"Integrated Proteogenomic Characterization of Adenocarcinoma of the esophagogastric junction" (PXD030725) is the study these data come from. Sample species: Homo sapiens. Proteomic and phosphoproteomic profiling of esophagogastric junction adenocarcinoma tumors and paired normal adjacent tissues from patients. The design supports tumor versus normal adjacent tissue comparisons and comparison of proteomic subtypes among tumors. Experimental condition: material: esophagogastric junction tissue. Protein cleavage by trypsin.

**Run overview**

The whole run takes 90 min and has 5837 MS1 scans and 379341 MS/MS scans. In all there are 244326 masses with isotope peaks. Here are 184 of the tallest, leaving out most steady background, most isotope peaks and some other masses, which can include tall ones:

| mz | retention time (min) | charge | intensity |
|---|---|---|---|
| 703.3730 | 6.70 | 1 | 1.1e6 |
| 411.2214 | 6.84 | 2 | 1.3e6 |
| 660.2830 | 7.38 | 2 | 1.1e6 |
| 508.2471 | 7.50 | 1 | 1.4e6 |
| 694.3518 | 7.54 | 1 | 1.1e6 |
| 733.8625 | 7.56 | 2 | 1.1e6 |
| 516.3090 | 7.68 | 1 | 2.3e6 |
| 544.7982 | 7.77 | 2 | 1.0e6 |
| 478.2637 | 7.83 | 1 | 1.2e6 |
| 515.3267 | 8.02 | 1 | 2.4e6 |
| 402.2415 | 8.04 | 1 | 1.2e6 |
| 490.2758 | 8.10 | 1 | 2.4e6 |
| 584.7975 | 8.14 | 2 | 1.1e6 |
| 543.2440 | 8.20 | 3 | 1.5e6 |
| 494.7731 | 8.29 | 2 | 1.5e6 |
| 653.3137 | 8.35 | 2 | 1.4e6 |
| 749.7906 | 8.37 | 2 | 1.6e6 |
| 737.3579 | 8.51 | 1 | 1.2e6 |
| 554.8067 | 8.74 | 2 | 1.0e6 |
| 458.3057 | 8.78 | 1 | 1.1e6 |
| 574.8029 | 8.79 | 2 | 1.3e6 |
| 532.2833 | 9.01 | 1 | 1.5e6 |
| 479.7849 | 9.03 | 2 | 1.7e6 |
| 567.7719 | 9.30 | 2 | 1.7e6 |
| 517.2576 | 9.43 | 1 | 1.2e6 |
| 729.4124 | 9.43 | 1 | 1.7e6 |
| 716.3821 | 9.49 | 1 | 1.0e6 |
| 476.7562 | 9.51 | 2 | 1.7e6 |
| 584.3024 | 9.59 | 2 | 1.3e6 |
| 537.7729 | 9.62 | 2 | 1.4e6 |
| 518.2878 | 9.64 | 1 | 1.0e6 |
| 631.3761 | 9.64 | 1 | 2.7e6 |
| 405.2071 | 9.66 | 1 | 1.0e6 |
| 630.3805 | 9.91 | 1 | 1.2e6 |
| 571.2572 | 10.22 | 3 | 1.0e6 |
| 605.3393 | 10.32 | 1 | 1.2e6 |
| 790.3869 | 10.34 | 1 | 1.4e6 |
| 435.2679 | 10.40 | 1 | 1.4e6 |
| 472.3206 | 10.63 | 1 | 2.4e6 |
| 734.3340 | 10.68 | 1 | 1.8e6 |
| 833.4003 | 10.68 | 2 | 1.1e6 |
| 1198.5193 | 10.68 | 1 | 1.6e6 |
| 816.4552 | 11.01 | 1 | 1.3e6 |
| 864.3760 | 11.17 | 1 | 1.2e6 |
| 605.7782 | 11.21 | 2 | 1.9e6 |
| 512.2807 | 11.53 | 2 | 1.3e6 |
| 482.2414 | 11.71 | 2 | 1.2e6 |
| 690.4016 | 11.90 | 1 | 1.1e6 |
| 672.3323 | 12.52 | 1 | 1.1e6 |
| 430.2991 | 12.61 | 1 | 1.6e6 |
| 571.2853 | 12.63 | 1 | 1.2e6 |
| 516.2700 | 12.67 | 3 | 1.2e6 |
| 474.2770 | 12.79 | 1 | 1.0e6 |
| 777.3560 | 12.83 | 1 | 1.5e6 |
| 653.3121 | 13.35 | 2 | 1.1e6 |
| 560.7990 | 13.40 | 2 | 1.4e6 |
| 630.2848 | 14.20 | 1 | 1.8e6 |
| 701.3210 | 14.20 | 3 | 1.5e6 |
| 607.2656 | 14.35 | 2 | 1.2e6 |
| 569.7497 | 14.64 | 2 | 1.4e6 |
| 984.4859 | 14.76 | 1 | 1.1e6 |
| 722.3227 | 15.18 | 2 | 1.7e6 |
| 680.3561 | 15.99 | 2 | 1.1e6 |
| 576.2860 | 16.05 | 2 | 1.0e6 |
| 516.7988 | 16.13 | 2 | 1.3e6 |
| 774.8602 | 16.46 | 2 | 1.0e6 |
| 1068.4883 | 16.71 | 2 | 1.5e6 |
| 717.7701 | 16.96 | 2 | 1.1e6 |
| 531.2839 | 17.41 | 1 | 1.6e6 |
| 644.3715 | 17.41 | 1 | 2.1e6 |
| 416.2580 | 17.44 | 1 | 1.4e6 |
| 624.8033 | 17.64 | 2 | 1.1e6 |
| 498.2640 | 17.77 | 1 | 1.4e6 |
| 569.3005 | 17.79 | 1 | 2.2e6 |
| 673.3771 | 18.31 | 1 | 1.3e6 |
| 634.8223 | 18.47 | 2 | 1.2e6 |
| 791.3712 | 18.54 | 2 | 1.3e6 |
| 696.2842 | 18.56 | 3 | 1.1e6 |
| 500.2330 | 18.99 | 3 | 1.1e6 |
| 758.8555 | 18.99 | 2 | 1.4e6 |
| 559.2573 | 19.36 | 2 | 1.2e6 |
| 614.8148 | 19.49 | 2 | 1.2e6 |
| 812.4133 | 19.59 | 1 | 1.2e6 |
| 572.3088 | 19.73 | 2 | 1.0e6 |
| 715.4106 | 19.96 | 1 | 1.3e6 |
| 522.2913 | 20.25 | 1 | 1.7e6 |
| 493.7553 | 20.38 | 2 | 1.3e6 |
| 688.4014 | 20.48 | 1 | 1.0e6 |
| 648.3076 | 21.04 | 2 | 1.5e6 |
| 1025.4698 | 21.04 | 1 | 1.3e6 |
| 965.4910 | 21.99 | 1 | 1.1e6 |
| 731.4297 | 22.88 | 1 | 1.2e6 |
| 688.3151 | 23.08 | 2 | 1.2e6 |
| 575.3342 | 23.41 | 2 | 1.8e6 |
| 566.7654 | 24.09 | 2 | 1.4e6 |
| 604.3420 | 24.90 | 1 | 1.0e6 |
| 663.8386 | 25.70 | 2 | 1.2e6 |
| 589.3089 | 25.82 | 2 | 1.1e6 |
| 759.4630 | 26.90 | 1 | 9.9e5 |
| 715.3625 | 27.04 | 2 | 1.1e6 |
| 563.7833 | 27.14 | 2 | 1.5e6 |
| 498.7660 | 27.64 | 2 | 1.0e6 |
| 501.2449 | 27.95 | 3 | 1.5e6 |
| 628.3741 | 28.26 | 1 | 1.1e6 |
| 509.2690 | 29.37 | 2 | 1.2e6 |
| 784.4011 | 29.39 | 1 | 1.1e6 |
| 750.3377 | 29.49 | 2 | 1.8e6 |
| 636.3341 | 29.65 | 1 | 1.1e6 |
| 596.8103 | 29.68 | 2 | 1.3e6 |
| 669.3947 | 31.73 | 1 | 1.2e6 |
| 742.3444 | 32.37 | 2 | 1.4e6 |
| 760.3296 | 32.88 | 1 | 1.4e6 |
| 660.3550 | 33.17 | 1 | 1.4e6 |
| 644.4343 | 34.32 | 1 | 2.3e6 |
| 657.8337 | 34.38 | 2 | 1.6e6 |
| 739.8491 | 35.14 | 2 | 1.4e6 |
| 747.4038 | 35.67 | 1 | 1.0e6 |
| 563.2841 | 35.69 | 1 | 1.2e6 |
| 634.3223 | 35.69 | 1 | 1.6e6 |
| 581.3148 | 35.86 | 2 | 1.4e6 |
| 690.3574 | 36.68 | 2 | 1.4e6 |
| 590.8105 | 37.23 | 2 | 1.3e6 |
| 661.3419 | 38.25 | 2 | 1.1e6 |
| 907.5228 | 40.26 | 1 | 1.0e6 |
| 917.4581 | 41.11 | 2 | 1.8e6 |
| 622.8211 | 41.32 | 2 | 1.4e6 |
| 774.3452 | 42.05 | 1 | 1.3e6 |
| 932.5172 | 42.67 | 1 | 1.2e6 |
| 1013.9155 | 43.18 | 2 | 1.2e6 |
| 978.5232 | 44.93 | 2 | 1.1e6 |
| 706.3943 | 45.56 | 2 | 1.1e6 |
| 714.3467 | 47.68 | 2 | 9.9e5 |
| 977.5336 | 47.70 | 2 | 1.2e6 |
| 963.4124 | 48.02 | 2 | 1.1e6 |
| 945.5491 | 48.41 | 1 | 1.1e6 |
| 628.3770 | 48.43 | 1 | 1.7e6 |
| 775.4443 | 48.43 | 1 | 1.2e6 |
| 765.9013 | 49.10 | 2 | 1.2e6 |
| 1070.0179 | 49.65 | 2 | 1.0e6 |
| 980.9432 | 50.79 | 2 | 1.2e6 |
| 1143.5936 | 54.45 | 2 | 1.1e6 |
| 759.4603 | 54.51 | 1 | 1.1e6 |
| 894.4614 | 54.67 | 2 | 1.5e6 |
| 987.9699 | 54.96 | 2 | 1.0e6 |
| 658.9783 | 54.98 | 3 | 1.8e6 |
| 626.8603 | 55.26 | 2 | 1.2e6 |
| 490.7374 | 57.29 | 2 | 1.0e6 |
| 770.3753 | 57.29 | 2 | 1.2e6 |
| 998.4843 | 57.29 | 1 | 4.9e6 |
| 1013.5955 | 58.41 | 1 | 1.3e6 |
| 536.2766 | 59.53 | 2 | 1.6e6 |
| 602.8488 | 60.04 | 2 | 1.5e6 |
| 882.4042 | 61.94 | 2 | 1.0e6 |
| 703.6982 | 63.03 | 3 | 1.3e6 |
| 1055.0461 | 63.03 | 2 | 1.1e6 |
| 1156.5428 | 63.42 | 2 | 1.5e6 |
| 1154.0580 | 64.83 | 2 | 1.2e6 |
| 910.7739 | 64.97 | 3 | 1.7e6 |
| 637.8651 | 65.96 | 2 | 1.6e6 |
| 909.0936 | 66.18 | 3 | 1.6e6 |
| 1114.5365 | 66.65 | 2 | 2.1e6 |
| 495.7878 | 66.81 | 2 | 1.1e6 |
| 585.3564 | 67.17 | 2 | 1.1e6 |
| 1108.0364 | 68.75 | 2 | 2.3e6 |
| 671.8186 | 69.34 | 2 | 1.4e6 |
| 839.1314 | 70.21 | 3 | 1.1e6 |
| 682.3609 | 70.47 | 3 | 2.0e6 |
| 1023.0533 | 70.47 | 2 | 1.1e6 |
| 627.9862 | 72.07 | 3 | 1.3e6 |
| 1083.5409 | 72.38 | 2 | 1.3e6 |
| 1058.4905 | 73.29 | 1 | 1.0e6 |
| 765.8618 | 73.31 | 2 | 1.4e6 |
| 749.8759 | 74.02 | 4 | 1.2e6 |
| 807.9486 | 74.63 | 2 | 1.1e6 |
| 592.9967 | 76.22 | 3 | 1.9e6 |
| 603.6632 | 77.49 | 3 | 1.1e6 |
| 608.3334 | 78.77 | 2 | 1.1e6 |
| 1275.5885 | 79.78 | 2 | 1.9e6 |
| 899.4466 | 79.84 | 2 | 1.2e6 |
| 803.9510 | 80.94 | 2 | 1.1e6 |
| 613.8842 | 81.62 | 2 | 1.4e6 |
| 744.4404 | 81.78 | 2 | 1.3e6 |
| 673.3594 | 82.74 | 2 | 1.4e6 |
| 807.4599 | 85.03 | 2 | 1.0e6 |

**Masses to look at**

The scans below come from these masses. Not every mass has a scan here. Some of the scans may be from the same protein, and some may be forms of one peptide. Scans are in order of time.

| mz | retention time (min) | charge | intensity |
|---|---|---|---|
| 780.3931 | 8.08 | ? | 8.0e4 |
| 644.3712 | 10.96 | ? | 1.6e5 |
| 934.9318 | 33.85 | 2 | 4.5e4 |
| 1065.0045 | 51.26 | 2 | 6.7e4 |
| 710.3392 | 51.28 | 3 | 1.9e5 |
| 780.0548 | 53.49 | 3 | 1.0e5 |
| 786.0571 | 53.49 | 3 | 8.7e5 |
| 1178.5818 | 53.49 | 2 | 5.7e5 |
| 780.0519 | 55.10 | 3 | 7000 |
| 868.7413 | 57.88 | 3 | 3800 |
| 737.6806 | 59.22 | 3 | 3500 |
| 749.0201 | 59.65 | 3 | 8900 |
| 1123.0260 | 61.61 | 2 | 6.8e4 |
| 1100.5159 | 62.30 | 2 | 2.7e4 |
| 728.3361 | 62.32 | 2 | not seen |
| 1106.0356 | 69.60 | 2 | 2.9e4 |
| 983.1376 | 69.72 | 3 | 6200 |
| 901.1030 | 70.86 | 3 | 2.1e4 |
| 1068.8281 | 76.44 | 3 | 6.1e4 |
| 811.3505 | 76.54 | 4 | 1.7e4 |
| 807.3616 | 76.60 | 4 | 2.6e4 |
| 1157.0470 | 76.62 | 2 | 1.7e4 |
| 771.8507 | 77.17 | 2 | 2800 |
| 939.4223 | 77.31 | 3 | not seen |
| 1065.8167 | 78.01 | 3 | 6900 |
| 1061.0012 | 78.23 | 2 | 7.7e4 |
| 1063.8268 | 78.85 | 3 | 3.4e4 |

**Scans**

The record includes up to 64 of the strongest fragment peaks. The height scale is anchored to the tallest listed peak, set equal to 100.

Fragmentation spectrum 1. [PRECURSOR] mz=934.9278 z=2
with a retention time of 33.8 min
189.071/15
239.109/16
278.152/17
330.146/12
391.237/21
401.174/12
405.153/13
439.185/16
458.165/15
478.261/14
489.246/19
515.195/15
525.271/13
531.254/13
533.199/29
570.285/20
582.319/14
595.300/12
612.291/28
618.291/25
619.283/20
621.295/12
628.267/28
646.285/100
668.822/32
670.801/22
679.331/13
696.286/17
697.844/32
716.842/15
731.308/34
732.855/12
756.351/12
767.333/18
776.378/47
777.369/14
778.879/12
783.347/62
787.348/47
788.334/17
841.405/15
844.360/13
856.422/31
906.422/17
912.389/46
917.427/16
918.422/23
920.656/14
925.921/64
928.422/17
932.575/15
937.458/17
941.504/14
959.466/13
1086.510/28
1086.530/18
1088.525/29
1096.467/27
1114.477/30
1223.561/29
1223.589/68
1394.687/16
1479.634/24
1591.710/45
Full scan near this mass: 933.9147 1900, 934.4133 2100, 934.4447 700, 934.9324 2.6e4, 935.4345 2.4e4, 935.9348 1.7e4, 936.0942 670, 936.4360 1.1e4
Call: GMESAGIHETTYNSIMK (very strong, 99%)
Protein: Actin, gamma-enteric smooth muscle (ACTG2, P63267) (or a close relative)
Matched peaks: y2 = 278.152 | y3 = 391.237 | y4 = 478.261 | y7 = 856.422 | y9 = 1086.510 | y10 = 1223.561 | y10^2 = 612.291 | y11^2 = 668.822 | y13^2 = 732.855 | y14^2 = 776.378 | y16^2 = 906.422 | b2 = 189.071 | b6 = 533.199 | b7 = 646.285 | b8 = 783.347 | b9 = 912.389 | b11 = 1114.477 | b13^2 = 696.286 | b15 = 1591.710 | b5-H2O = 458.165 | b6-H2O = 515.195 | b7-H2O = 628.267 | b11-H2O = 1096.467 | b14-NH3^2 = 731.308 | b15-H2O^2 = 787.348 | a7 = 618.291 | p-H2O^2 = 925.921

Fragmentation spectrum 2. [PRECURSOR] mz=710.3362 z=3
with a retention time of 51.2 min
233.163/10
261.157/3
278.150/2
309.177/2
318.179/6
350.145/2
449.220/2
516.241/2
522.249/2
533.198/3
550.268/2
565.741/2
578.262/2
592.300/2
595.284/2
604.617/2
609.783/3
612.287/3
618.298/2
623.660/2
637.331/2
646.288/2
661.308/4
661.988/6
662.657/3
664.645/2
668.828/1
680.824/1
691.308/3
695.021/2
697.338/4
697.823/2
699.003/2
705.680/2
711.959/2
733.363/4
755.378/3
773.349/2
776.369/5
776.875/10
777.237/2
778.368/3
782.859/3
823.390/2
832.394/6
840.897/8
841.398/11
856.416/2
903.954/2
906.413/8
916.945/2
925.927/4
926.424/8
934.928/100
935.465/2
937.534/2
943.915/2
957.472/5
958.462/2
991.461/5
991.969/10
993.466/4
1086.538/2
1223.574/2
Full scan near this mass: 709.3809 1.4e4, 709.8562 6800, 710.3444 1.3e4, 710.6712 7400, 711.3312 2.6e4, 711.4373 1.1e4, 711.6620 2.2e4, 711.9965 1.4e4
Compared with scan 1, the neutral mass is about 260.15 Da heavier. Recurring here: that scan's y2, y7, y10, y10^2, y11^2, y14^2 and y16^2. Moved by the same mass: scan 1's b2 to 449.220 (b4 here).
Call: FIGMESAGIHETTYNSIMK (very strong, 99%)
Protein: Actin, gamma-enteric smooth muscle (ACTG2, P63267) (or a close relative)
Matched peaks: y2 = 278.150 | y5 = 592.300 | y6 = 755.378 | y7 = 856.416 | y8 = 957.472 | y10 = 1223.574 | y10^2 = 612.287 | y11^2 = 668.828 | y12^2 = 697.338 | y14^2 = 776.369 | y15^2 = 840.897 | y16^2 = 906.413 | y17^2 = 934.928 | y18^2 = 991.461 | b2 = 261.157 | b3 = 318.179 | b4 = 449.220 | b5 = 578.262 | b10^2 = 522.249 | b17^2 = 926.424 | y15-NH3^2 = 832.394 | y17-H2O^2 = 925.927 | a2 = 233.163 | a5 = 550.268 | y15^2 M+1 = 841.398 | y18^2 M+1 = 991.969

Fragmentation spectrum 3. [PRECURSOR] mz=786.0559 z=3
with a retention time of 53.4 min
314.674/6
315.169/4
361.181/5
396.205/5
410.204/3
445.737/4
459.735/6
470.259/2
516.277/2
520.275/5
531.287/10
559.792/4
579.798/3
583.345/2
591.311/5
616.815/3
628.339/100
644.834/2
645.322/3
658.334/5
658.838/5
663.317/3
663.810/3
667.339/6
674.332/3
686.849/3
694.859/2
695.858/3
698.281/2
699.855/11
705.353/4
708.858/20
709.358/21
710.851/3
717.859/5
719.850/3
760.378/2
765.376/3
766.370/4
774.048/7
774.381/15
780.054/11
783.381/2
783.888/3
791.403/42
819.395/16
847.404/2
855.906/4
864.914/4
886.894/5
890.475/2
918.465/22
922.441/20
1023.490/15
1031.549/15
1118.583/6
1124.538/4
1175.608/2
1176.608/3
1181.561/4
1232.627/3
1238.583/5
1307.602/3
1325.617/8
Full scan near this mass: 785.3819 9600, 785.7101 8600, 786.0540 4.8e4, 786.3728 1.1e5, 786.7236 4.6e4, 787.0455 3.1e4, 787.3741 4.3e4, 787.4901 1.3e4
Call: KDLYANNVLSGGTTMYPGIADR (very strong, 99%)
Protein: Actin, gamma-enteric smooth muscle (ACTG2, P63267) (or a close relative)
Matched peaks: y3 = 361.181 | y5 = 531.287 | y6 = 628.339 | y6^2 = 314.674 | y7 = 791.403 | y7^2 = 396.205 | y8 = 922.441 | y9 = 1023.490 | y10 = 1124.538 | y11 = 1181.561 | y12 = 1238.583 | y13 = 1325.617 | y13^2 = 663.317 | y14^2 = 719.850 | b4 = 520.275 | b5 = 591.311 | b6 = 705.353 | b7 = 819.395 | b7^2 = 410.204 | b8 = 918.465 | b8^2 = 459.735 | b9 = 1031.549 | b9^2 = 516.277 | b10 = 1118.583 | b10^2 = 559.792 | b11 = 1175.608 | b12 = 1232.627 | b12^2 = 616.815 | b13^2 = 667.339 | b14^2 = 717.859 | b15^2 = 783.381 | b16^2 = 864.914 | y7-NH3 = 774.381 | y13-H2O = 1307.602 | y14-H2O^2 = 710.851 | y15-H2O^2 = 760.378 | b11-NH3^2 = 579.798 | b13-H2O^2 = 658.334 | b14-H2O^2 = 708.858 | b16-H2O^2 = 855.906 | a8 = 890.475 | p-H2O^3 = 780.054 | b13-H2O^2 M+1 = 658.838 | b14-H2O^2 M+1 = 709.358 | b15^2 M+1 = 783.888 | b11 M+1 = 1176.608

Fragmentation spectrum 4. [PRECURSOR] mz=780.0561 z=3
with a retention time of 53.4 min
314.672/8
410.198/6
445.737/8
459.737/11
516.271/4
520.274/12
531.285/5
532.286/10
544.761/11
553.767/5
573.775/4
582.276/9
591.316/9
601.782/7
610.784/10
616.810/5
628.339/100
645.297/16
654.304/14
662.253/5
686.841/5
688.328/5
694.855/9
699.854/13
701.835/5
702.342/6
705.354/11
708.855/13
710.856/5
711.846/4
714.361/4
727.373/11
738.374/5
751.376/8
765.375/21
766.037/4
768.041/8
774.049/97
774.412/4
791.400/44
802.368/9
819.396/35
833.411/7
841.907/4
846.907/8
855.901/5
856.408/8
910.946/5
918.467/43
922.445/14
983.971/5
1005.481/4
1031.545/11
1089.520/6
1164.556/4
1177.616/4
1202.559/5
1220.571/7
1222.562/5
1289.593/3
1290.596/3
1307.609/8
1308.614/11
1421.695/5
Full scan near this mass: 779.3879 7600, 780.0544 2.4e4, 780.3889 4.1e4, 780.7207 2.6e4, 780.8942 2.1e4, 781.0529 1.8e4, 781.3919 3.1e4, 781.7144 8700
Relative to scan 3, the neutral mass is about 18.00 Da lighter. Shared peaks include scan 3's b9, b9^2, b12^2, y5, y6, y6^2, y7 and y8. Shifted by that mass, divided by the ion's charge: that scan's b14^2 to 708.855, b16^2 to 855.901, y9 to 1005.481, y12 to 1220.571, y13 to 1307.609.
Call: KDLYANNVLSGGTT(-18.01)MYPGIADR (moderate, 75%); alternatively KDLYANNVLSGGT(-18.01)TMYPGIADR (very weak, 15%)
Protein: Actin, gamma-enteric smooth muscle (ACTG2, P63267) (or a close relative)
Matched peaks (first sequence): y5 = 531.285 | y6 = 628.339 | y6^2 = 314.672 | y7 = 791.400 | y8 = 922.445 | y9 = 1005.481 | y10^2 = 553.767 | y11^2 = 582.276 | y12 = 1220.571 | y12^2 = 610.784 | y13 = 1307.609 | y13^2 = 654.304 | y14^2 = 710.856 | b4 = 520.274 | b5 = 591.316 | b6 = 705.354 | b7 = 819.396 | b7^2 = 410.198 | b8 = 918.467 | b8^2 = 459.737 | b9 = 1031.545 | b9^2 = 516.271 | b12^2 = 616.810 | b14^2 = 708.855 | b16^2 = 855.901 | y10-H2O^2 = 544.761 | y12-H2O = 1202.559 | y12-H2O^2 = 601.782 | y13-H2O = 1289.593 | y13-H2O^2 = 645.297 | y14-H2O^2 = 701.835 | y14-NH3^2 = 702.342 | y15-H2O^2 = 751.376 | b6-NH3 = 688.328 | b7-NH3 = 802.368 | b14-H2O^2 = 699.854 | b15-H2O^2 = 765.375 | b16-H2O^2 = 846.907 | p-H2O^3 = 774.049 | b16^2 M+1 = 856.408 | y13-H2O M+1 = 1290.596 | y13 M+1 = 1308.614

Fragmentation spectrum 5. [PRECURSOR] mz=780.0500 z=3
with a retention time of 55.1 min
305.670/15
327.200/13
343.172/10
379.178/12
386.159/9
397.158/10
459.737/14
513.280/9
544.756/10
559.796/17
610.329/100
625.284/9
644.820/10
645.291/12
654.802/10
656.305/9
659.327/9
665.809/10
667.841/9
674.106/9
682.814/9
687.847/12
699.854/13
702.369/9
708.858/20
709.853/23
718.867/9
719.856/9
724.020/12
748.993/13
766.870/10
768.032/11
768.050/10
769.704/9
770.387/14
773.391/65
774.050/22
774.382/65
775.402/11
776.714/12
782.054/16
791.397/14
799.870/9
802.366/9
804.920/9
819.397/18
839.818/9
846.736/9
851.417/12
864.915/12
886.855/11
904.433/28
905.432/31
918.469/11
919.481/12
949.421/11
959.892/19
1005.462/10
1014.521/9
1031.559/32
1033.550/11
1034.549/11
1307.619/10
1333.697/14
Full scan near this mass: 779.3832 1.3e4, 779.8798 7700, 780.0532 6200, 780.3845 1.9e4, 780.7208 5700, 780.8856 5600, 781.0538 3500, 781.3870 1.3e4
Call: KDLYANNVLSGGTTMYPGIAD(-18.01)R (weak, 40%)
Protein: Actin, gamma-enteric smooth muscle (ACTG2, P63267) (or a close relative), if the peptide is right
Matched peaks: y3 = 343.172 | y5 = 513.280 | y6 = 610.329 | y6^2 = 305.670 | y7 = 773.391 | y8 = 904.433 | y13 = 1307.619 | b7 = 819.397 | b8 = 918.469 | b8^2 = 459.737 | b9 = 1031.559 | b10^2 = 559.796 | b16^2 = 864.915 | y10-H2O^2 = 544.756 | y13-H2O^2 = 645.291 | b7-NH3 = 802.366 | b9-NH3 = 1014.521 | b14-H2O^2 = 708.858 | p-H2O^3 = 774.050 | p-NH3^3 = 774.382 | internal-NVL = 327.200 | y8 M+1 = 905.432 | b8 M+1 = 919.481

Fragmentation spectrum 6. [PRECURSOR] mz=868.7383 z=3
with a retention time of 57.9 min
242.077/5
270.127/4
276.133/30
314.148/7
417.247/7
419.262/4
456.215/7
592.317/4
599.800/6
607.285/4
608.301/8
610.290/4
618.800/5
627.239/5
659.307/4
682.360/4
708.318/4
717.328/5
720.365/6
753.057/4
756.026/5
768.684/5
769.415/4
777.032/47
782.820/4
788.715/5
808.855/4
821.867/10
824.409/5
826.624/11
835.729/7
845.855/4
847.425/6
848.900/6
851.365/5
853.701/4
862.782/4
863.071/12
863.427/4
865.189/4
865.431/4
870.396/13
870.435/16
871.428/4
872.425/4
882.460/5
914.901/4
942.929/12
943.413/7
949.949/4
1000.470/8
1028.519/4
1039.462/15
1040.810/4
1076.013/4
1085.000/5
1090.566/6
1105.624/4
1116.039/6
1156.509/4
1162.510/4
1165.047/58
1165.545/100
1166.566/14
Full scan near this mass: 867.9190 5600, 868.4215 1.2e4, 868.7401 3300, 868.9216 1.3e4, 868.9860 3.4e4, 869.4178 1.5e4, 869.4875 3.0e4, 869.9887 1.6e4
Call: FQPSFIGMESAGIHETTYNSIM(+15.99)K (moderate, 65%)
Protein: Actin, gamma-enteric smooth muscle (ACTG2, P63267) (or a close relative), if the peptide is right
Matched peaks: y5 = 608.301 | y7 = 872.425 | y15^2 = 848.900 | y17^2 = 942.929 | y21^2 = 1165.047 | y21^3 = 777.032 | b2 = 276.133 | b5 = 607.285 | b6 = 720.365 | y21-NH3^2 = 1156.509 | p-NH3^3 = 863.071 | y21^2 M+1 = 1165.545

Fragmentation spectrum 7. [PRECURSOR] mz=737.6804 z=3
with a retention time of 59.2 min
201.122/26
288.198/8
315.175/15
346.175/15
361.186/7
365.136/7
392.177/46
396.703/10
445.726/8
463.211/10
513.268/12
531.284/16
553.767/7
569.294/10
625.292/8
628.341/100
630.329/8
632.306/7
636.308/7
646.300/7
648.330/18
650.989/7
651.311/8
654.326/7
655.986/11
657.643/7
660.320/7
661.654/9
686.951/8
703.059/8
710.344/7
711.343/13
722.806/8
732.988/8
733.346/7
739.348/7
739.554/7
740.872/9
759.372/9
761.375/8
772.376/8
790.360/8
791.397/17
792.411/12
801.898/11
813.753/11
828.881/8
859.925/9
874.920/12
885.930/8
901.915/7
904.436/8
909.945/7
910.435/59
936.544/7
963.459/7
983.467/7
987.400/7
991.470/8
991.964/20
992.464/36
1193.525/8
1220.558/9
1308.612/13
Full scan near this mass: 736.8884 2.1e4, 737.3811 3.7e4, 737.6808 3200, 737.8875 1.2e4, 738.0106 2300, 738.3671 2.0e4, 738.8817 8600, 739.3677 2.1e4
Call: unassigned

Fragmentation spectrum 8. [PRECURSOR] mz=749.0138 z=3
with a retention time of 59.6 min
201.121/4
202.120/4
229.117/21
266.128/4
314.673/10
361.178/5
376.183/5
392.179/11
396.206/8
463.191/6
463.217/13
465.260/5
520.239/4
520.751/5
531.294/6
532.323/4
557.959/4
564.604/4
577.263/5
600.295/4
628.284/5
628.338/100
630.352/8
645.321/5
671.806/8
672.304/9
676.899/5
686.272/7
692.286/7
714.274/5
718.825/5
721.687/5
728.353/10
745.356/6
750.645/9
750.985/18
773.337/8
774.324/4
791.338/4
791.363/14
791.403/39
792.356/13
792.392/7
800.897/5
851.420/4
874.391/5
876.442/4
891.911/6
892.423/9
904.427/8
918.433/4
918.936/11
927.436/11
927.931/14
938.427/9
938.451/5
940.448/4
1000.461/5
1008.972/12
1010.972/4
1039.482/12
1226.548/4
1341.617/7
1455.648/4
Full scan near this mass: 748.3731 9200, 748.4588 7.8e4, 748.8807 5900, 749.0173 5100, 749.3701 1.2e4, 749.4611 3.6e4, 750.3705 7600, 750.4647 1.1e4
Against scan 3, this peptide measures about 111.13 Da lighter. Recurring here: scan 3's y3, y5, y6, y6^2, y7 and y7^2.
Call: DLYANN(+0.98)VLSGGTTM(+15.99)YPGIADR (moderate, 75%); alternatively DLYAN(+0.98)NVLSGGTTM(+15.99)YPGIADR (very weak, 20%)
Protein: Actin, gamma-enteric smooth muscle (ACTG2, P63267) (or a close relative)
Matched peaks (first sequence): y3 = 361.178 | y5 = 531.294 | y6 = 628.338 | y6^2 = 314.673 | y7 = 791.403 | y7^2 = 396.206 | y8 = 938.451 | y9 = 1039.482 | y9^2 = 520.239 | y13 = 1341.617 | y17^2 = 891.911 | y18^2 = 927.436 | y19^2 = 1008.972 | b2 = 229.117 | b3 = 392.179 | b4 = 463.217 | b5 = 577.263 | b6 = 692.286 | b7 = 791.363 | b8 = 904.427 | y18-H2O^2 = 918.433 | y18-NH3^2 = 918.936 | y19-NH3^2 = 1000.461 | b7-H2O = 773.337 | b7-NH3 = 774.324 | a2 = 201.121 | a8 = 876.442 | y18^2 M+1 = 927.931

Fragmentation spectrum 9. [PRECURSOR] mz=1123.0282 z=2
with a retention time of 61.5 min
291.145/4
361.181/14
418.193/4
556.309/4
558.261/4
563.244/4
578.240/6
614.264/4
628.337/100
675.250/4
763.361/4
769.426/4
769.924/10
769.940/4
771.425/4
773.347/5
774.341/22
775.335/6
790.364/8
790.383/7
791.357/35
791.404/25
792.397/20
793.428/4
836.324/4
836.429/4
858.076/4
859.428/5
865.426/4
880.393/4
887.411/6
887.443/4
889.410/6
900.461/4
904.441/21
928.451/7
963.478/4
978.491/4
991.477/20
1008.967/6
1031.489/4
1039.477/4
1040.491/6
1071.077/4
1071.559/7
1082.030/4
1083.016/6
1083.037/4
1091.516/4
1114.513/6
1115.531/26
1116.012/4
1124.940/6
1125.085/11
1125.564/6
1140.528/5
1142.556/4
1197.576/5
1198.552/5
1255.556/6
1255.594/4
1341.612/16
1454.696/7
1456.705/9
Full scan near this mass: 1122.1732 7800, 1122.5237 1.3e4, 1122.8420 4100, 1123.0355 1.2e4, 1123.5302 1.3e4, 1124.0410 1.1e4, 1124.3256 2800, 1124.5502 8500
Compared with scan 3, this peptide measures about 111.10 Da lighter. Shared peaks include that scan's y3, y6 and y7.
Call: DLYAN(+0.98)NVLSGGTTM(+15.99)YPGIADR (strong, 90%)
Protein: Actin, gamma-enteric smooth muscle (ACTG2, P63267) (or a close relative)
Matched peaks: y3 = 361.181 | y6 = 628.337 | y7 = 791.404 | y9 = 1039.477 | y10 = 1140.528 | y11 = 1197.576 | y13 = 1341.612 | y14 = 1454.696 | y19^2 = 1008.967 | b5 = 578.240 | b7 = 791.357 | b8 = 904.441 | b9 = 991.477 | b6-NH3 = 675.250 | b7-H2O = 773.347 | b7-NH3 = 774.341 | b8-NH3 = 887.411 | a7 = 763.361 | a9 = 963.478 | p-NH3^2 = 1114.513

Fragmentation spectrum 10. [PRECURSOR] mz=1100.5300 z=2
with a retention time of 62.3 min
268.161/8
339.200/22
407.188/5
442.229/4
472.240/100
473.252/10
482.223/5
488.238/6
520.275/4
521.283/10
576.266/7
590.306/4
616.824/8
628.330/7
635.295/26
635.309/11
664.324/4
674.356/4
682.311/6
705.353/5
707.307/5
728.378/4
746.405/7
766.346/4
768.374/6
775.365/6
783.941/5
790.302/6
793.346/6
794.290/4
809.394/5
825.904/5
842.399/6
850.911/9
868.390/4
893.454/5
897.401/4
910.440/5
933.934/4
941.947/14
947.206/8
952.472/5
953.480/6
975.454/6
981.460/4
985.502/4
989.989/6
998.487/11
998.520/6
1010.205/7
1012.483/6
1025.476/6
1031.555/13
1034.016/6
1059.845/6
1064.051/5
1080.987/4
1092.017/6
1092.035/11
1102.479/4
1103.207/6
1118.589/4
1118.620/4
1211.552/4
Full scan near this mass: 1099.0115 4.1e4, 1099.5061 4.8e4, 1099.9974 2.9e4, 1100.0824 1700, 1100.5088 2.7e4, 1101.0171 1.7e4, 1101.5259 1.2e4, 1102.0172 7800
Relative to scan 3, the neutral mass is about 156.10 Da lighter. Recurring here: scan 3's b4, b6, b9, b10 and b12^2. Shifted by that mass: that scan's y6 to 472.240 (y5 here), y7 to 635.309 (y6 here), y8 to 766.346 (y7 here), y11 to 1025.476 (y10 here).
Call: KDLYANNVLSGGTTMYPGIAD (very strong, 99%)
Protein: Actin, gamma-enteric smooth muscle (ACTG2, P63267) (or a close relative)
Matched peaks: y5 = 472.240 | y6 = 635.309 | y7 = 766.346 | y10 = 1025.476 | b4 = 520.275 | b6 = 705.353 | b9 = 1031.555 | b10 = 1118.589 | b12^2 = 616.824 | b18^2 = 941.947 | b19^2 = 998.487 | b20^2 = 1034.016 | b3-H2O = 339.200 | b19-NH3^2 = 989.989 | p-NH3^2 = 1092.017

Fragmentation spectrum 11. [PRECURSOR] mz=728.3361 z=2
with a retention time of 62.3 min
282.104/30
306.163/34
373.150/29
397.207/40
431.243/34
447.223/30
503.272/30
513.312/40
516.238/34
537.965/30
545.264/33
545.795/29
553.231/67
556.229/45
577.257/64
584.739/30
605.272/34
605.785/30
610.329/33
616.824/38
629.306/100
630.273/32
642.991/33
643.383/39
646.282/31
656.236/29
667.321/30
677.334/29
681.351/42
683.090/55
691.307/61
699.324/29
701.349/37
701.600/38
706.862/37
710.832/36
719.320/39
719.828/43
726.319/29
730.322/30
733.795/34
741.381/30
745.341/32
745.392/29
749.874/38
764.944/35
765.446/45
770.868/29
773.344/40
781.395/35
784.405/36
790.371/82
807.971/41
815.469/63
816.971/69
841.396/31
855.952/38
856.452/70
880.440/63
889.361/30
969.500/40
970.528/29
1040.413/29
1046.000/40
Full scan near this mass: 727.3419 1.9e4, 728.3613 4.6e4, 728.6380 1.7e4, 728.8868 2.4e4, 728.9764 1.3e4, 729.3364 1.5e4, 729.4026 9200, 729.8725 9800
Call: DLYANNVLSGGTTM (moderate, 75%)
Protein: Actin, gamma-enteric smooth muscle (ACTG2, P63267) (or a close relative), if the peptide is right
Matched peaks: y6 = 553.231 | b5 = 577.257 | b6 = 691.307 | b7 = 790.371 | b7-NH3 = 773.344 | p-NH3^2 = 719.828

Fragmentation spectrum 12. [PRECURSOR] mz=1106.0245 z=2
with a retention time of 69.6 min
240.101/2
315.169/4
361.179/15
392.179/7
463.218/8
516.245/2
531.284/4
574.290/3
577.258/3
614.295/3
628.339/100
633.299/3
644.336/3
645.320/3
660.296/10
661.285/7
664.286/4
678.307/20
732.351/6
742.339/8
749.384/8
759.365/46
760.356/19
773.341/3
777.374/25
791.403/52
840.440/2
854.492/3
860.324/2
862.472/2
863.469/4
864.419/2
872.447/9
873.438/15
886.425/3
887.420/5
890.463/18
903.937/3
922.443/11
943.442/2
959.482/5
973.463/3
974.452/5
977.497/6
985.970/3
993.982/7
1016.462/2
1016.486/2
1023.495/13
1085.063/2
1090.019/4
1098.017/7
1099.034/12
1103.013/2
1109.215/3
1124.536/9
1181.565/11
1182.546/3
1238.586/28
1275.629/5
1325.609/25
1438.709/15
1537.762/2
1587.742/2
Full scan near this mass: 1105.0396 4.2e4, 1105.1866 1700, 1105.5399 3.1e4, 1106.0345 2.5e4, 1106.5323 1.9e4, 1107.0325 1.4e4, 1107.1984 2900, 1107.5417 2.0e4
Relative to scan 3, this peptide measures about 145.11 Da lighter. Recurring here: scan 3's y6, y7, y8, y9, y10, y11, y12 and y13. Shifted by that mass: scan 3's b8 to 773.341 (b7 here), b9 to 886.425 (b8 here), b10 to 973.463 (b9 here).
Call: DLYANN(-17.03)VLSGGTTMYPGIADR (moderate, 70%)
Protein: Actin, gamma-enteric smooth muscle (ACTG2, P63267) (or a close relative), if the peptide is right
Matched peaks: y3 = 361.179 | y5 = 531.284 | y6 = 628.339 | y7 = 791.403 | y8 = 922.443 | y9 = 1023.495 | y10 = 1124.536 | y11 = 1181.565 | y12 = 1238.586 | y13 = 1325.609 | y14 = 1438.709 | y15 = 1537.762 | b3 = 392.179 | b4 = 463.218 | b5 = 577.258 | b7 = 773.341 | b8 = 886.425 | b9 = 973.463

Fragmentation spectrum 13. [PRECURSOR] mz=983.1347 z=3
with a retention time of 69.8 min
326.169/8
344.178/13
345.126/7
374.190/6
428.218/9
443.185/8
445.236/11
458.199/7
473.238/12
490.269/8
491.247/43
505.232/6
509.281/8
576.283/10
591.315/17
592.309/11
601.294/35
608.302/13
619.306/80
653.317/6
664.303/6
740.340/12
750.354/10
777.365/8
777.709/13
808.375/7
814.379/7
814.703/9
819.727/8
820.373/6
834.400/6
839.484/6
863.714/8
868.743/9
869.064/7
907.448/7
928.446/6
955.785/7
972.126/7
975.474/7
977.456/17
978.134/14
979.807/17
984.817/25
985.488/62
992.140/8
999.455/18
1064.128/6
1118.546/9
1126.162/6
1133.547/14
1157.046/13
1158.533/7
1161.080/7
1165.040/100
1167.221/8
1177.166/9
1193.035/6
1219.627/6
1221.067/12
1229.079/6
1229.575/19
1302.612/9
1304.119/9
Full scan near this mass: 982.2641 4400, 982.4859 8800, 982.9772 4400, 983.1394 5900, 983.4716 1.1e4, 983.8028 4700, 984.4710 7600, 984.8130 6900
Call: ETLFQPSFIGM(+15.99)ESAGIHETTYNSIMK (very weak, 30%); alternatively ETLFQPSFIGMESAGIHETTYNSIM(+15.99)K (very weak, 25%)
Protein: Actin, gamma-enteric smooth muscle (ACTG2, P63267) (or a close relative), if the peptide is right
Matched peaks (first sequence): y5 = 592.309 | y18^2 = 999.455 | y21^2 = 1165.040 | y22^2 = 1229.079 | y23^2 = 1302.612 | y23^3 = 868.743 | b3 = 344.178 | b4 = 491.247 | b5 = 619.306 | b3-H2O = 326.169 | b4-H2O = 473.238 | b5-H2O = 601.294 | a5 = 591.315 | p-NH3^3 = 977.456

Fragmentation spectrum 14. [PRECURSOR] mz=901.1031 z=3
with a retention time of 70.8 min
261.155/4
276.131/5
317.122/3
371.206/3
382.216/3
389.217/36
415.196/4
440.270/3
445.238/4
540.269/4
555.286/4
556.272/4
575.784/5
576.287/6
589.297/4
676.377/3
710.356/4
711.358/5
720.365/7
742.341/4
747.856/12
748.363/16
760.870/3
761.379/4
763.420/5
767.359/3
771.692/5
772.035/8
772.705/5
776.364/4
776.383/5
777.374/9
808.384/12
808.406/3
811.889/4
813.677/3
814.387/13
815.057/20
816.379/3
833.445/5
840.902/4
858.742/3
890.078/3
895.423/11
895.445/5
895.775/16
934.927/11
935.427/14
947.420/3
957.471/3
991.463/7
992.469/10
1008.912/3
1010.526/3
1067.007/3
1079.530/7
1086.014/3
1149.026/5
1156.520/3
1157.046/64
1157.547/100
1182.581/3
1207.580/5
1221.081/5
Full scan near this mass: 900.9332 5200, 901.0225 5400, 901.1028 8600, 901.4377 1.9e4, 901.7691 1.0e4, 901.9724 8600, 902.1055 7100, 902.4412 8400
Compared with scan 2, this peptide measures about 572.30 Da heavier. Shared peaks include that scan's y8, y14^2, y15^2, y17^2 and y18^2. Shifted by that mass, divided by the ion's charge: scan 2's b2 to 833.445 (b7 here), b10^2 to 808.406 (b15^2 here).
Call: LFQPSFIGMESAGIHETTYNSIMK (strong, 90%)
Protein: Actin, gamma-enteric smooth muscle (ACTG2, P63267) (or a close relative)
Matched peaks: y8 = 957.471 | y14^2 = 776.383 | y15^2 = 840.902 | y17^2 = 934.927 | y18^2 = 991.463 | y21^2 = 1157.046 | y22^2 = 1221.081 | y22^3 = 814.387 | b3 = 389.217 | b6 = 720.365 | b7 = 833.445 | b15^2 = 808.406 | y14-H2O^2 = 767.359 | b3-H2O = 371.206 | b5-H2O = 555.286 | b5-NH3 = 556.272 | p-NH3^3 = 895.423 | y17^2 M+1 = 935.427 | y21^2 M+1 = 1157.547

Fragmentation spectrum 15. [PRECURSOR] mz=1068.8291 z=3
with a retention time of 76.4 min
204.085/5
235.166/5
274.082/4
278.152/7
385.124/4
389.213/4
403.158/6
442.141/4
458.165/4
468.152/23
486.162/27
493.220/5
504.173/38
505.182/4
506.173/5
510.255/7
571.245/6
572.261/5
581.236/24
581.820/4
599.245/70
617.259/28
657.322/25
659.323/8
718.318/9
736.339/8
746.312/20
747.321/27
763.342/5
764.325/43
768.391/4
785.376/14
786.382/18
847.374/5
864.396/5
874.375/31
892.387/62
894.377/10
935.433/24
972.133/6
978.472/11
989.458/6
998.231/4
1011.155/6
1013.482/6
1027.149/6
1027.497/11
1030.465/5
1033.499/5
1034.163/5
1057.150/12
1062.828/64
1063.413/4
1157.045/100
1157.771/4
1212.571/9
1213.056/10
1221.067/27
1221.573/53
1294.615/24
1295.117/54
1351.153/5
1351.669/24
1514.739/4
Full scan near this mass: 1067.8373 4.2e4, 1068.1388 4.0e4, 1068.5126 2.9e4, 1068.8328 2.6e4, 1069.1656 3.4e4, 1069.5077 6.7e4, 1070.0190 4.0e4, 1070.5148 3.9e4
Call: C(+57.02)P(+15.99)ETLFQPSFIGMESAGIHETTYNSIMK (weak, 40%)
Protein: Actin, gamma-enteric smooth muscle (ACTG2, P63267) (or a close relative), if the peptide is right
Matched peaks: y2 = 278.152 | y21^2 = 1157.045 | y22^2 = 1221.067 | y23^2 = 1294.615 | y24^2 = 1351.153 | b2 = 274.082 | b4 = 504.173 | b5 = 617.259 | b6 = 764.325 | b7 = 892.387 | y22-NH3^2 = 1212.571 | b4-H2O = 486.162 | b5-H2O = 599.245 | b6-H2O = 746.312 | b7-H2O = 874.375 | a7 = 864.396 | p-H2O^3 = 1062.828 | y22^2 M+1 = 1221.573 | y23^2 M+1 = 1295.117

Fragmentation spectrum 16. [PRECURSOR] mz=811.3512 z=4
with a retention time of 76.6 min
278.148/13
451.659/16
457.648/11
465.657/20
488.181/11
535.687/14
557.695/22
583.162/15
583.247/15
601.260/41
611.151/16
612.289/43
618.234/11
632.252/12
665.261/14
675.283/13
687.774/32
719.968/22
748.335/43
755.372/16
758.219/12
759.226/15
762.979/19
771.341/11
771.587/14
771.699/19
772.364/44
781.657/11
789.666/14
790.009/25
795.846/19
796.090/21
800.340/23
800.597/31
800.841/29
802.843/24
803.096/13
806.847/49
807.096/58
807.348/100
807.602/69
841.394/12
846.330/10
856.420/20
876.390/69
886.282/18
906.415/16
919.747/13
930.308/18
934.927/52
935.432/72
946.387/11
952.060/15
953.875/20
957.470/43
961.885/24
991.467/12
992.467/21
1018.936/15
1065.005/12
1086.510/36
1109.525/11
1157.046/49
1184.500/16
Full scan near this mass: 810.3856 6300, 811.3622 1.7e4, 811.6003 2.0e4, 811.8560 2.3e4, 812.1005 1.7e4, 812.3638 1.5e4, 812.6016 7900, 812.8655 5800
Call: C(+57.02)PETLFQPSFIGM(+15.99)ESAGIHETTYNSIMK with a calcium ion in place of two protons (+37.947 Da); the site is not settled (weak, 40%)
Protein: Actin, gamma-enteric smooth muscle (ACTG2, P63267) (or a close relative), if the peptide is right
Matched peaks: y2 = 278.148 | y6 = 755.372 | y7 = 856.420 | y8 = 957.470 | y9 = 1086.510 | y10^2 = 612.289 | y17^2 = 961.885 | y21^3 = 789.666 | b4 = 488.181 | b5 = 601.260 | b6 = 748.335 | b7 = 876.390 | b5-H2O = 583.247 | p-H2O^4 = 806.847 | p-NH3^4 = 807.096 | p-NH3^4 M+1 = 807.348 | p-NH3^4 M+2 = 807.602

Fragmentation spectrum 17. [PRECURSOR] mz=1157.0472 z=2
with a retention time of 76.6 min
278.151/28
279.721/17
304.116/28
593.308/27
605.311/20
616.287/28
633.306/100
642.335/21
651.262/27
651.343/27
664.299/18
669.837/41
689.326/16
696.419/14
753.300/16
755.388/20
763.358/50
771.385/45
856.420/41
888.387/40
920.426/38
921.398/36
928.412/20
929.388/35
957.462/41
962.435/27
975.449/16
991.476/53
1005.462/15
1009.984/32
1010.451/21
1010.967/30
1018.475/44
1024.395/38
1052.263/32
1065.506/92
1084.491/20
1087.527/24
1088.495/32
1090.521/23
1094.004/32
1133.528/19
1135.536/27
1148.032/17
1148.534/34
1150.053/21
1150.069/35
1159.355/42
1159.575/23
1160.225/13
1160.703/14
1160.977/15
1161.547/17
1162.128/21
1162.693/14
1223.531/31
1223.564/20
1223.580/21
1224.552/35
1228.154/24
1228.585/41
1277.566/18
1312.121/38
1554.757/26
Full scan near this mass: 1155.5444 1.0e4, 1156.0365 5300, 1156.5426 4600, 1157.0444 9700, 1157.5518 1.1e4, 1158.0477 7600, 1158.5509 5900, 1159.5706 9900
Against scan 2, the neutral mass is about 184.09 Da heavier. Shared peaks include that scan's y2, y6, y7, y8, y10 and y18^2. Moved by the same mass, divided by the ion's charge: scan 2's b4 to 633.306 (b6 here), b17^2 to 1018.475 (b19^2 here).
Call: PSFIGMESAGIHETTYNSIMK (moderate, 80%)
Protein: Actin, gamma-enteric smooth muscle (ACTG2, P63267) (or a close relative), if the peptide is right
Matched peaks: y2 = 278.151 | y6 = 755.388 | y7 = 856.420 | y8 = 957.462 | y10 = 1223.580 | y18^2 = 991.476 | b6 = 633.306 | b9 = 920.426 | b11 = 1090.521 | b19^2 = 1018.475 | a6 = 605.311 | p-H2O^2 = 1148.032 | p-NH3^2 = 1148.534

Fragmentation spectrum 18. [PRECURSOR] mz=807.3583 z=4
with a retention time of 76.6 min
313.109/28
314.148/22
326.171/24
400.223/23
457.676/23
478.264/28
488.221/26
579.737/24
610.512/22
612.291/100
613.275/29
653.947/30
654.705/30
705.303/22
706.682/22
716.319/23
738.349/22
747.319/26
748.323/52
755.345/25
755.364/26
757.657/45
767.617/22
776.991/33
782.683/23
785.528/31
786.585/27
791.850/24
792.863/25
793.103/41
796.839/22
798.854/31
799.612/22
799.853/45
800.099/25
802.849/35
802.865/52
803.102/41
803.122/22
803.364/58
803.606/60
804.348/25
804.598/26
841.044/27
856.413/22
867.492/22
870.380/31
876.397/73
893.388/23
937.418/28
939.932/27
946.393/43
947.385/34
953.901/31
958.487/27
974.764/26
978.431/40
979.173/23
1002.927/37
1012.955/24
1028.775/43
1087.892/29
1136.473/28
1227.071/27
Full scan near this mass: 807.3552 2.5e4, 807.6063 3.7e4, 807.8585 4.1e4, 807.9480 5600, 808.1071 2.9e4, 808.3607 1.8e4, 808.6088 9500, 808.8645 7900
Call: C(+57.02)PETLFQPSFIGMESAGIHETTYNSIMK plus a potassium ion in place of a proton (+37.956 Da), site not determined (weak, 40%)
Protein: Actin, gamma-enteric smooth muscle (ACTG2, P63267) (or a close relative), if the peptide is right
Matched peaks: y4 = 478.264 | y6 = 755.364 | y7 = 856.413 | y10^2 = 612.291 | y17^2 = 953.901 | b6 = 748.323 | b7 = 876.397 | y6-NH3 = 738.349 | p-H2O^4 = 802.865 | p-NH3^4 = 803.102 | p-H2O^4 M+1 = 803.122

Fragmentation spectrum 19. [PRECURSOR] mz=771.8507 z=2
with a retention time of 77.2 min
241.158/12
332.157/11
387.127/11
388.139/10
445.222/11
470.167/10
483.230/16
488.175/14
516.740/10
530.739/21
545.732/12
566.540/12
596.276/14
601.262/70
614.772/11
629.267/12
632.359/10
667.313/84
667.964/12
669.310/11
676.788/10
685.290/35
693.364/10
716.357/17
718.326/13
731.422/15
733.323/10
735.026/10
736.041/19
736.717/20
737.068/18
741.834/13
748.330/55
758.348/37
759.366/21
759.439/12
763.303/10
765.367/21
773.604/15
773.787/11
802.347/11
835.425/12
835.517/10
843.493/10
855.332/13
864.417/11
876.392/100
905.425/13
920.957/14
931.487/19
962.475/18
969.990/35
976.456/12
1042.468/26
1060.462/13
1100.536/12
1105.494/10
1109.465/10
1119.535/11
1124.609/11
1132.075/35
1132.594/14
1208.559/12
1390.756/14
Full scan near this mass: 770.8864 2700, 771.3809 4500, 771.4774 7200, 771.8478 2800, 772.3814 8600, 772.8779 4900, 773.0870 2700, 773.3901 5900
Call: C(+57.02)PETLFQPSFIGM(+15.99) (strong, 95%)
Protein: Actin, gamma-enteric smooth muscle (ACTG2, P63267) (or a close relative)
Matched peaks: y4 = 483.230 | y6 = 667.313 | b3 = 387.127 | b4 = 488.175 | b5 = 601.262 | b6 = 748.330 | b7 = 876.392 | b9 = 1060.462 | b4-H2O = 470.167 | b9-H2O = 1042.468 | internal-PSF = 332.157 | internal-PETLFQ = 716.357

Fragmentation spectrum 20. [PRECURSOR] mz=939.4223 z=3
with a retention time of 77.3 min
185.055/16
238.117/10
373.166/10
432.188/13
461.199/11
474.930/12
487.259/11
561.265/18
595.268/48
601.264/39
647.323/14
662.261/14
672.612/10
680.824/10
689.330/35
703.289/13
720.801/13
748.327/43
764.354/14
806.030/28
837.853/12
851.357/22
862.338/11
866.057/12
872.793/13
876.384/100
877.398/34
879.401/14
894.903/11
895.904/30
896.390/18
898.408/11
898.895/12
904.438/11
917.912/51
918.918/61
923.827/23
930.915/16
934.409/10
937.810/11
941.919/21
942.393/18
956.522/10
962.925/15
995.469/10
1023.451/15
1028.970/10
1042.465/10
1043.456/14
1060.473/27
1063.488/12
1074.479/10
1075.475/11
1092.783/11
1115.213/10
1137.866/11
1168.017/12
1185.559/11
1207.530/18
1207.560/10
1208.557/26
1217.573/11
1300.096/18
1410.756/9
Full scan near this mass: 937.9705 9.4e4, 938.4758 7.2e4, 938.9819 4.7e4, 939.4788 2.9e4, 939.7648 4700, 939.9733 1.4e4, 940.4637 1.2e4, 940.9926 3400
Relative to scan 19, this peptide measures about 1273.56 Da heavier. Recurring here: scan 19's b5, b6, b7 and b9.
Call: C(+57.02)PETLFQPSFIGMESAGIHETTYNS (strong, 90%)
Protein: Actin, gamma-enteric smooth muscle (ACTG2, P63267) (or a close relative)
Matched peaks: y7 = 851.357 | b5 = 601.264 | b6 = 748.327 | b7 = 876.384 | b9 = 1060.473 | b10 = 1207.530 | b22^2 = 1217.573 | y10-H2O = 1074.479 | y10-NH3 = 1075.475 | b9-H2O = 1042.465 | b9-NH3 = 1043.456 | b22-H2O^2 = 1208.557

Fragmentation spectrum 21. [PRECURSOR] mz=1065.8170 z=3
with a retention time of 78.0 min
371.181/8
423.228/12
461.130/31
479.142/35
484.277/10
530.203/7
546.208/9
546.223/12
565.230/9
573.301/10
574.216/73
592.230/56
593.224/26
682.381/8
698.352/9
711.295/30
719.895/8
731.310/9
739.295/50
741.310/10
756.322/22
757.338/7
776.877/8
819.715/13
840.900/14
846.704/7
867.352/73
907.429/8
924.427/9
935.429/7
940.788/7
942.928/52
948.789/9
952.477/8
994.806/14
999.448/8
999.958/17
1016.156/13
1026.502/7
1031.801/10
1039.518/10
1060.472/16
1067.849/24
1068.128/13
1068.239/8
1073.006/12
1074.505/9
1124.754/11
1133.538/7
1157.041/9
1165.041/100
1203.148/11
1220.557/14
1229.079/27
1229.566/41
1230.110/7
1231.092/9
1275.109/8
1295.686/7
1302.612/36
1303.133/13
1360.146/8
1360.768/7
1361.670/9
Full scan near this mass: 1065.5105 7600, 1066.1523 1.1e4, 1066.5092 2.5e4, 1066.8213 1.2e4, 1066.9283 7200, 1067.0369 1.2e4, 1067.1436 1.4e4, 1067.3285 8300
Call: C(+47.98)PETLFQPSFIGM(+15.99)ESAGIHETTYNSIMK (very weak, 35%)
Protein: Actin, gamma-enteric smooth muscle (ACTG2, P63267) (or a close relative), if the peptide is right
Matched peaks: y15^2 = 840.900 | y17^2 = 942.928 | y19^2 = 1073.006 | y21^2 = 1165.041 | y22^2 = 1229.079 | y23^2 = 1302.612 | b4 = 479.142 | b5 = 592.230 | b6 = 739.295 | b7 = 867.352 | y22-NH3^2 = 1220.557 | b4-H2O = 461.130 | b5-H2O = 574.216

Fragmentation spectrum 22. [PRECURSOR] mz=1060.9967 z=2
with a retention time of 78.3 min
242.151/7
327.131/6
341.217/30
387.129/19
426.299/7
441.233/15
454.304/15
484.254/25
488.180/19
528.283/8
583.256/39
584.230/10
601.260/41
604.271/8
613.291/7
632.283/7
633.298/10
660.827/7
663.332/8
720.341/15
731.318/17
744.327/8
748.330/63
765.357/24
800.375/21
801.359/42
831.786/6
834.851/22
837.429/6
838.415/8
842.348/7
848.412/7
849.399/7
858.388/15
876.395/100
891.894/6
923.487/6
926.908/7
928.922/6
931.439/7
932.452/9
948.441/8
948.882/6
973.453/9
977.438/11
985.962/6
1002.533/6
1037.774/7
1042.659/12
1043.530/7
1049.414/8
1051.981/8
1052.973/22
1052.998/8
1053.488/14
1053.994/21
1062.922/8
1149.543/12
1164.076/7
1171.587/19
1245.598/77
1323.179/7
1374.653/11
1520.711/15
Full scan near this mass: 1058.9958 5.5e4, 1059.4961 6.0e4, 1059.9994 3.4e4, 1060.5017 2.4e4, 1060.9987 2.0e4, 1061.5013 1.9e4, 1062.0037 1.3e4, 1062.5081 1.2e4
Compared with scan 20, this peptide measures about 695.27 Da lighter. Recurring here: scan 20's b5, b6 and b7.
Call: C(+57.02)PETLFQPSFIGMESAGIH (very strong, 99%)
Protein: Actin, gamma-enteric smooth muscle (ACTG2, P63267) (or a close relative)
Matched peaks: y5 = 484.254 | y6 = 613.291 | y7 = 744.327 | y8 = 801.359 | y12 = 1245.598 | y14 = 1520.711 | y17^2 = 932.452 | b3 = 387.129 | b4 = 488.180 | b5 = 601.260 | b6 = 748.330 | b7 = 876.395 | b8 = 973.453 | b5-H2O = 583.256 | b7-H2O = 858.388 | a6 = 720.341 | p-H2O^2 = 1051.981 | internal-AGI = 242.151 | internal-PETL = 441.233

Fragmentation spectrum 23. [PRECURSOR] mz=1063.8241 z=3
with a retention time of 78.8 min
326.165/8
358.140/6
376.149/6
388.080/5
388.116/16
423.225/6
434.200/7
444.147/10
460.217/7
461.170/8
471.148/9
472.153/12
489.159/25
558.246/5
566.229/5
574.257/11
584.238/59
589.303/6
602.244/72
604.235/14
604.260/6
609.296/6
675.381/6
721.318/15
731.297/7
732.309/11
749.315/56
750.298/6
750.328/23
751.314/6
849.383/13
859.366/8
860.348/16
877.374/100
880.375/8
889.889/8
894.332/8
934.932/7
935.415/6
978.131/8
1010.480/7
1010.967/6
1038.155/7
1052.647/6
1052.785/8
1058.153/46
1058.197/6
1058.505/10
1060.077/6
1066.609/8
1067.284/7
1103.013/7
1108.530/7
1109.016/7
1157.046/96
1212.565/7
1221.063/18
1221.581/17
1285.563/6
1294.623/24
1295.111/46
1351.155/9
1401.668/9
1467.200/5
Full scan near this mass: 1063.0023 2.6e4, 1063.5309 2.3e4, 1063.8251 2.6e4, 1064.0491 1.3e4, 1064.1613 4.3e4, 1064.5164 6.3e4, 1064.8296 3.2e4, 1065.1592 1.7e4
Call: unknown

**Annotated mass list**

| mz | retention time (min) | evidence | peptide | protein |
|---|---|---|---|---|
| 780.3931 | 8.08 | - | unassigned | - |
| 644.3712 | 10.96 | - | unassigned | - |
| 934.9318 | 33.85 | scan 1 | GMESAGIHETTYNSIMK | ACTG2 (or a close relative) |
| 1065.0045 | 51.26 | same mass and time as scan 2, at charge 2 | FIGMESAGIHETTYNSIMK | ACTG2 (or a close relative) |
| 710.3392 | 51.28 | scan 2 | FIGMESAGIHETTYNSIMK | ACTG2 (or a close relative) |
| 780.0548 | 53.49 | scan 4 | KDLYANNVLSGGTT(-18.01)MYPGIADR (site uncertain) | ACTG2 (or a close relative) |
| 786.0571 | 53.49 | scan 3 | KDLYANNVLSGGTTMYPGIADR | ACTG2 (or a close relative) |
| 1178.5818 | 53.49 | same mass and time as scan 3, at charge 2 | KDLYANNVLSGGTTMYPGIADR | ACTG2 (or a close relative) |
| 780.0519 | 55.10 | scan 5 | KDLYANNVLSGGTTMYPGIAD(-18.01)R (only a guess) | ACTG2 (or a close relative), if the peptide is right |
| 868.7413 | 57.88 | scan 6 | FQPSFIGMESAGIHETTYNSIM(+15.99)K (uncertain) | ACTG2 (or a close relative), if the peptide is right |
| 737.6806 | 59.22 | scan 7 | unassigned | - |
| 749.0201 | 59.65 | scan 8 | DLYANN(+0.98)VLSGGTTM(+15.99)YPGIADR (site uncertain) | ACTG2 (or a close relative) |
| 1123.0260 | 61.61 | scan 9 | DLYAN(+0.98)NVLSGGTTM(+15.99)YPGIADR | ACTG2 (or a close relative) |
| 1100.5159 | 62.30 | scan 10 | KDLYANNVLSGGTTMYPGIAD | ACTG2 (or a close relative) |
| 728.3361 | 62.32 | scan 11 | DLYANNVLSGGTTM (uncertain) | ACTG2 (or a close relative), if the peptide is right |
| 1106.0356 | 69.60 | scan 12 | DLYANN(-17.03)VLSGGTTMYPGIADR (uncertain) | ACTG2 (or a close relative), if the peptide is right |
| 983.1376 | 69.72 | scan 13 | ETLFQPSFIGM(+15.99)ESAGIHETTYNSIMK (only a guess) | ACTG2 (or a close relative), if the peptide is right |
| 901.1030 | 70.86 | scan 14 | LFQPSFIGMESAGIHETTYNSIMK | ACTG2 (or a close relative) |
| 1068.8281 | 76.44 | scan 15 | C(+57.02)P(+15.99)ETLFQPSFIGMESAGIHETTYNSIMK (only a guess) | ACTG2 (or a close relative), if the peptide is right |
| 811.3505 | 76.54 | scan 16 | C(+57.02)PETLFQPSFIGM(+15.99)ESAGIHETTYNSIMK and a calcium ion in place of two protons (+37.947 Da), position not fixed by the fragments (only a guess) | ACTG2 (or a close relative), if the peptide is right |
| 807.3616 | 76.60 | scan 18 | C(+57.02)PETLFQPSFIGMESAGIHETTYNSIMK plus a potassium ion in place of a proton (+37.956 Da), site not determined (only a guess) | ACTG2 (or a close relative), if the peptide is right |
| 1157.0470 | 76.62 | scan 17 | PSFIGMESAGIHETTYNSIMK (uncertain) | ACTG2 (or a close relative), if the peptide is right |
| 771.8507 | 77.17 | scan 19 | C(+57.02)PETLFQPSFIGM(+15.99) | ACTG2 (or a close relative) |
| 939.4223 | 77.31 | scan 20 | C(+57.02)PETLFQPSFIGMESAGIHETTYNS | ACTG2 (or a close relative) |
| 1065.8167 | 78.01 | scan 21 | C(+47.98)PETLFQPSFIGM(+15.99)ESAGIHETTYNSIMK (only a guess) | ACTG2 (or a close relative), if the peptide is right |
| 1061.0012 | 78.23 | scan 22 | C(+57.02)PETLFQPSFIGMESAGIH | ACTG2 (or a close relative) |
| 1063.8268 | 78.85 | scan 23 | unassigned | - |

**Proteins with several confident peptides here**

- Scans 1, 2, 3, 4, 8, 9, 10, 14, 19, 20 and 22: 9 peptides of Actin, gamma-enteric smooth muscle (ACTG2, P63267). These scans cover residues 258-285 and 292-313 of its 376 residues. Each could also come from a close relative. Scans 5, 6, 11, 12, 13, 15, 16, 17, 18 and 21 may belong here too.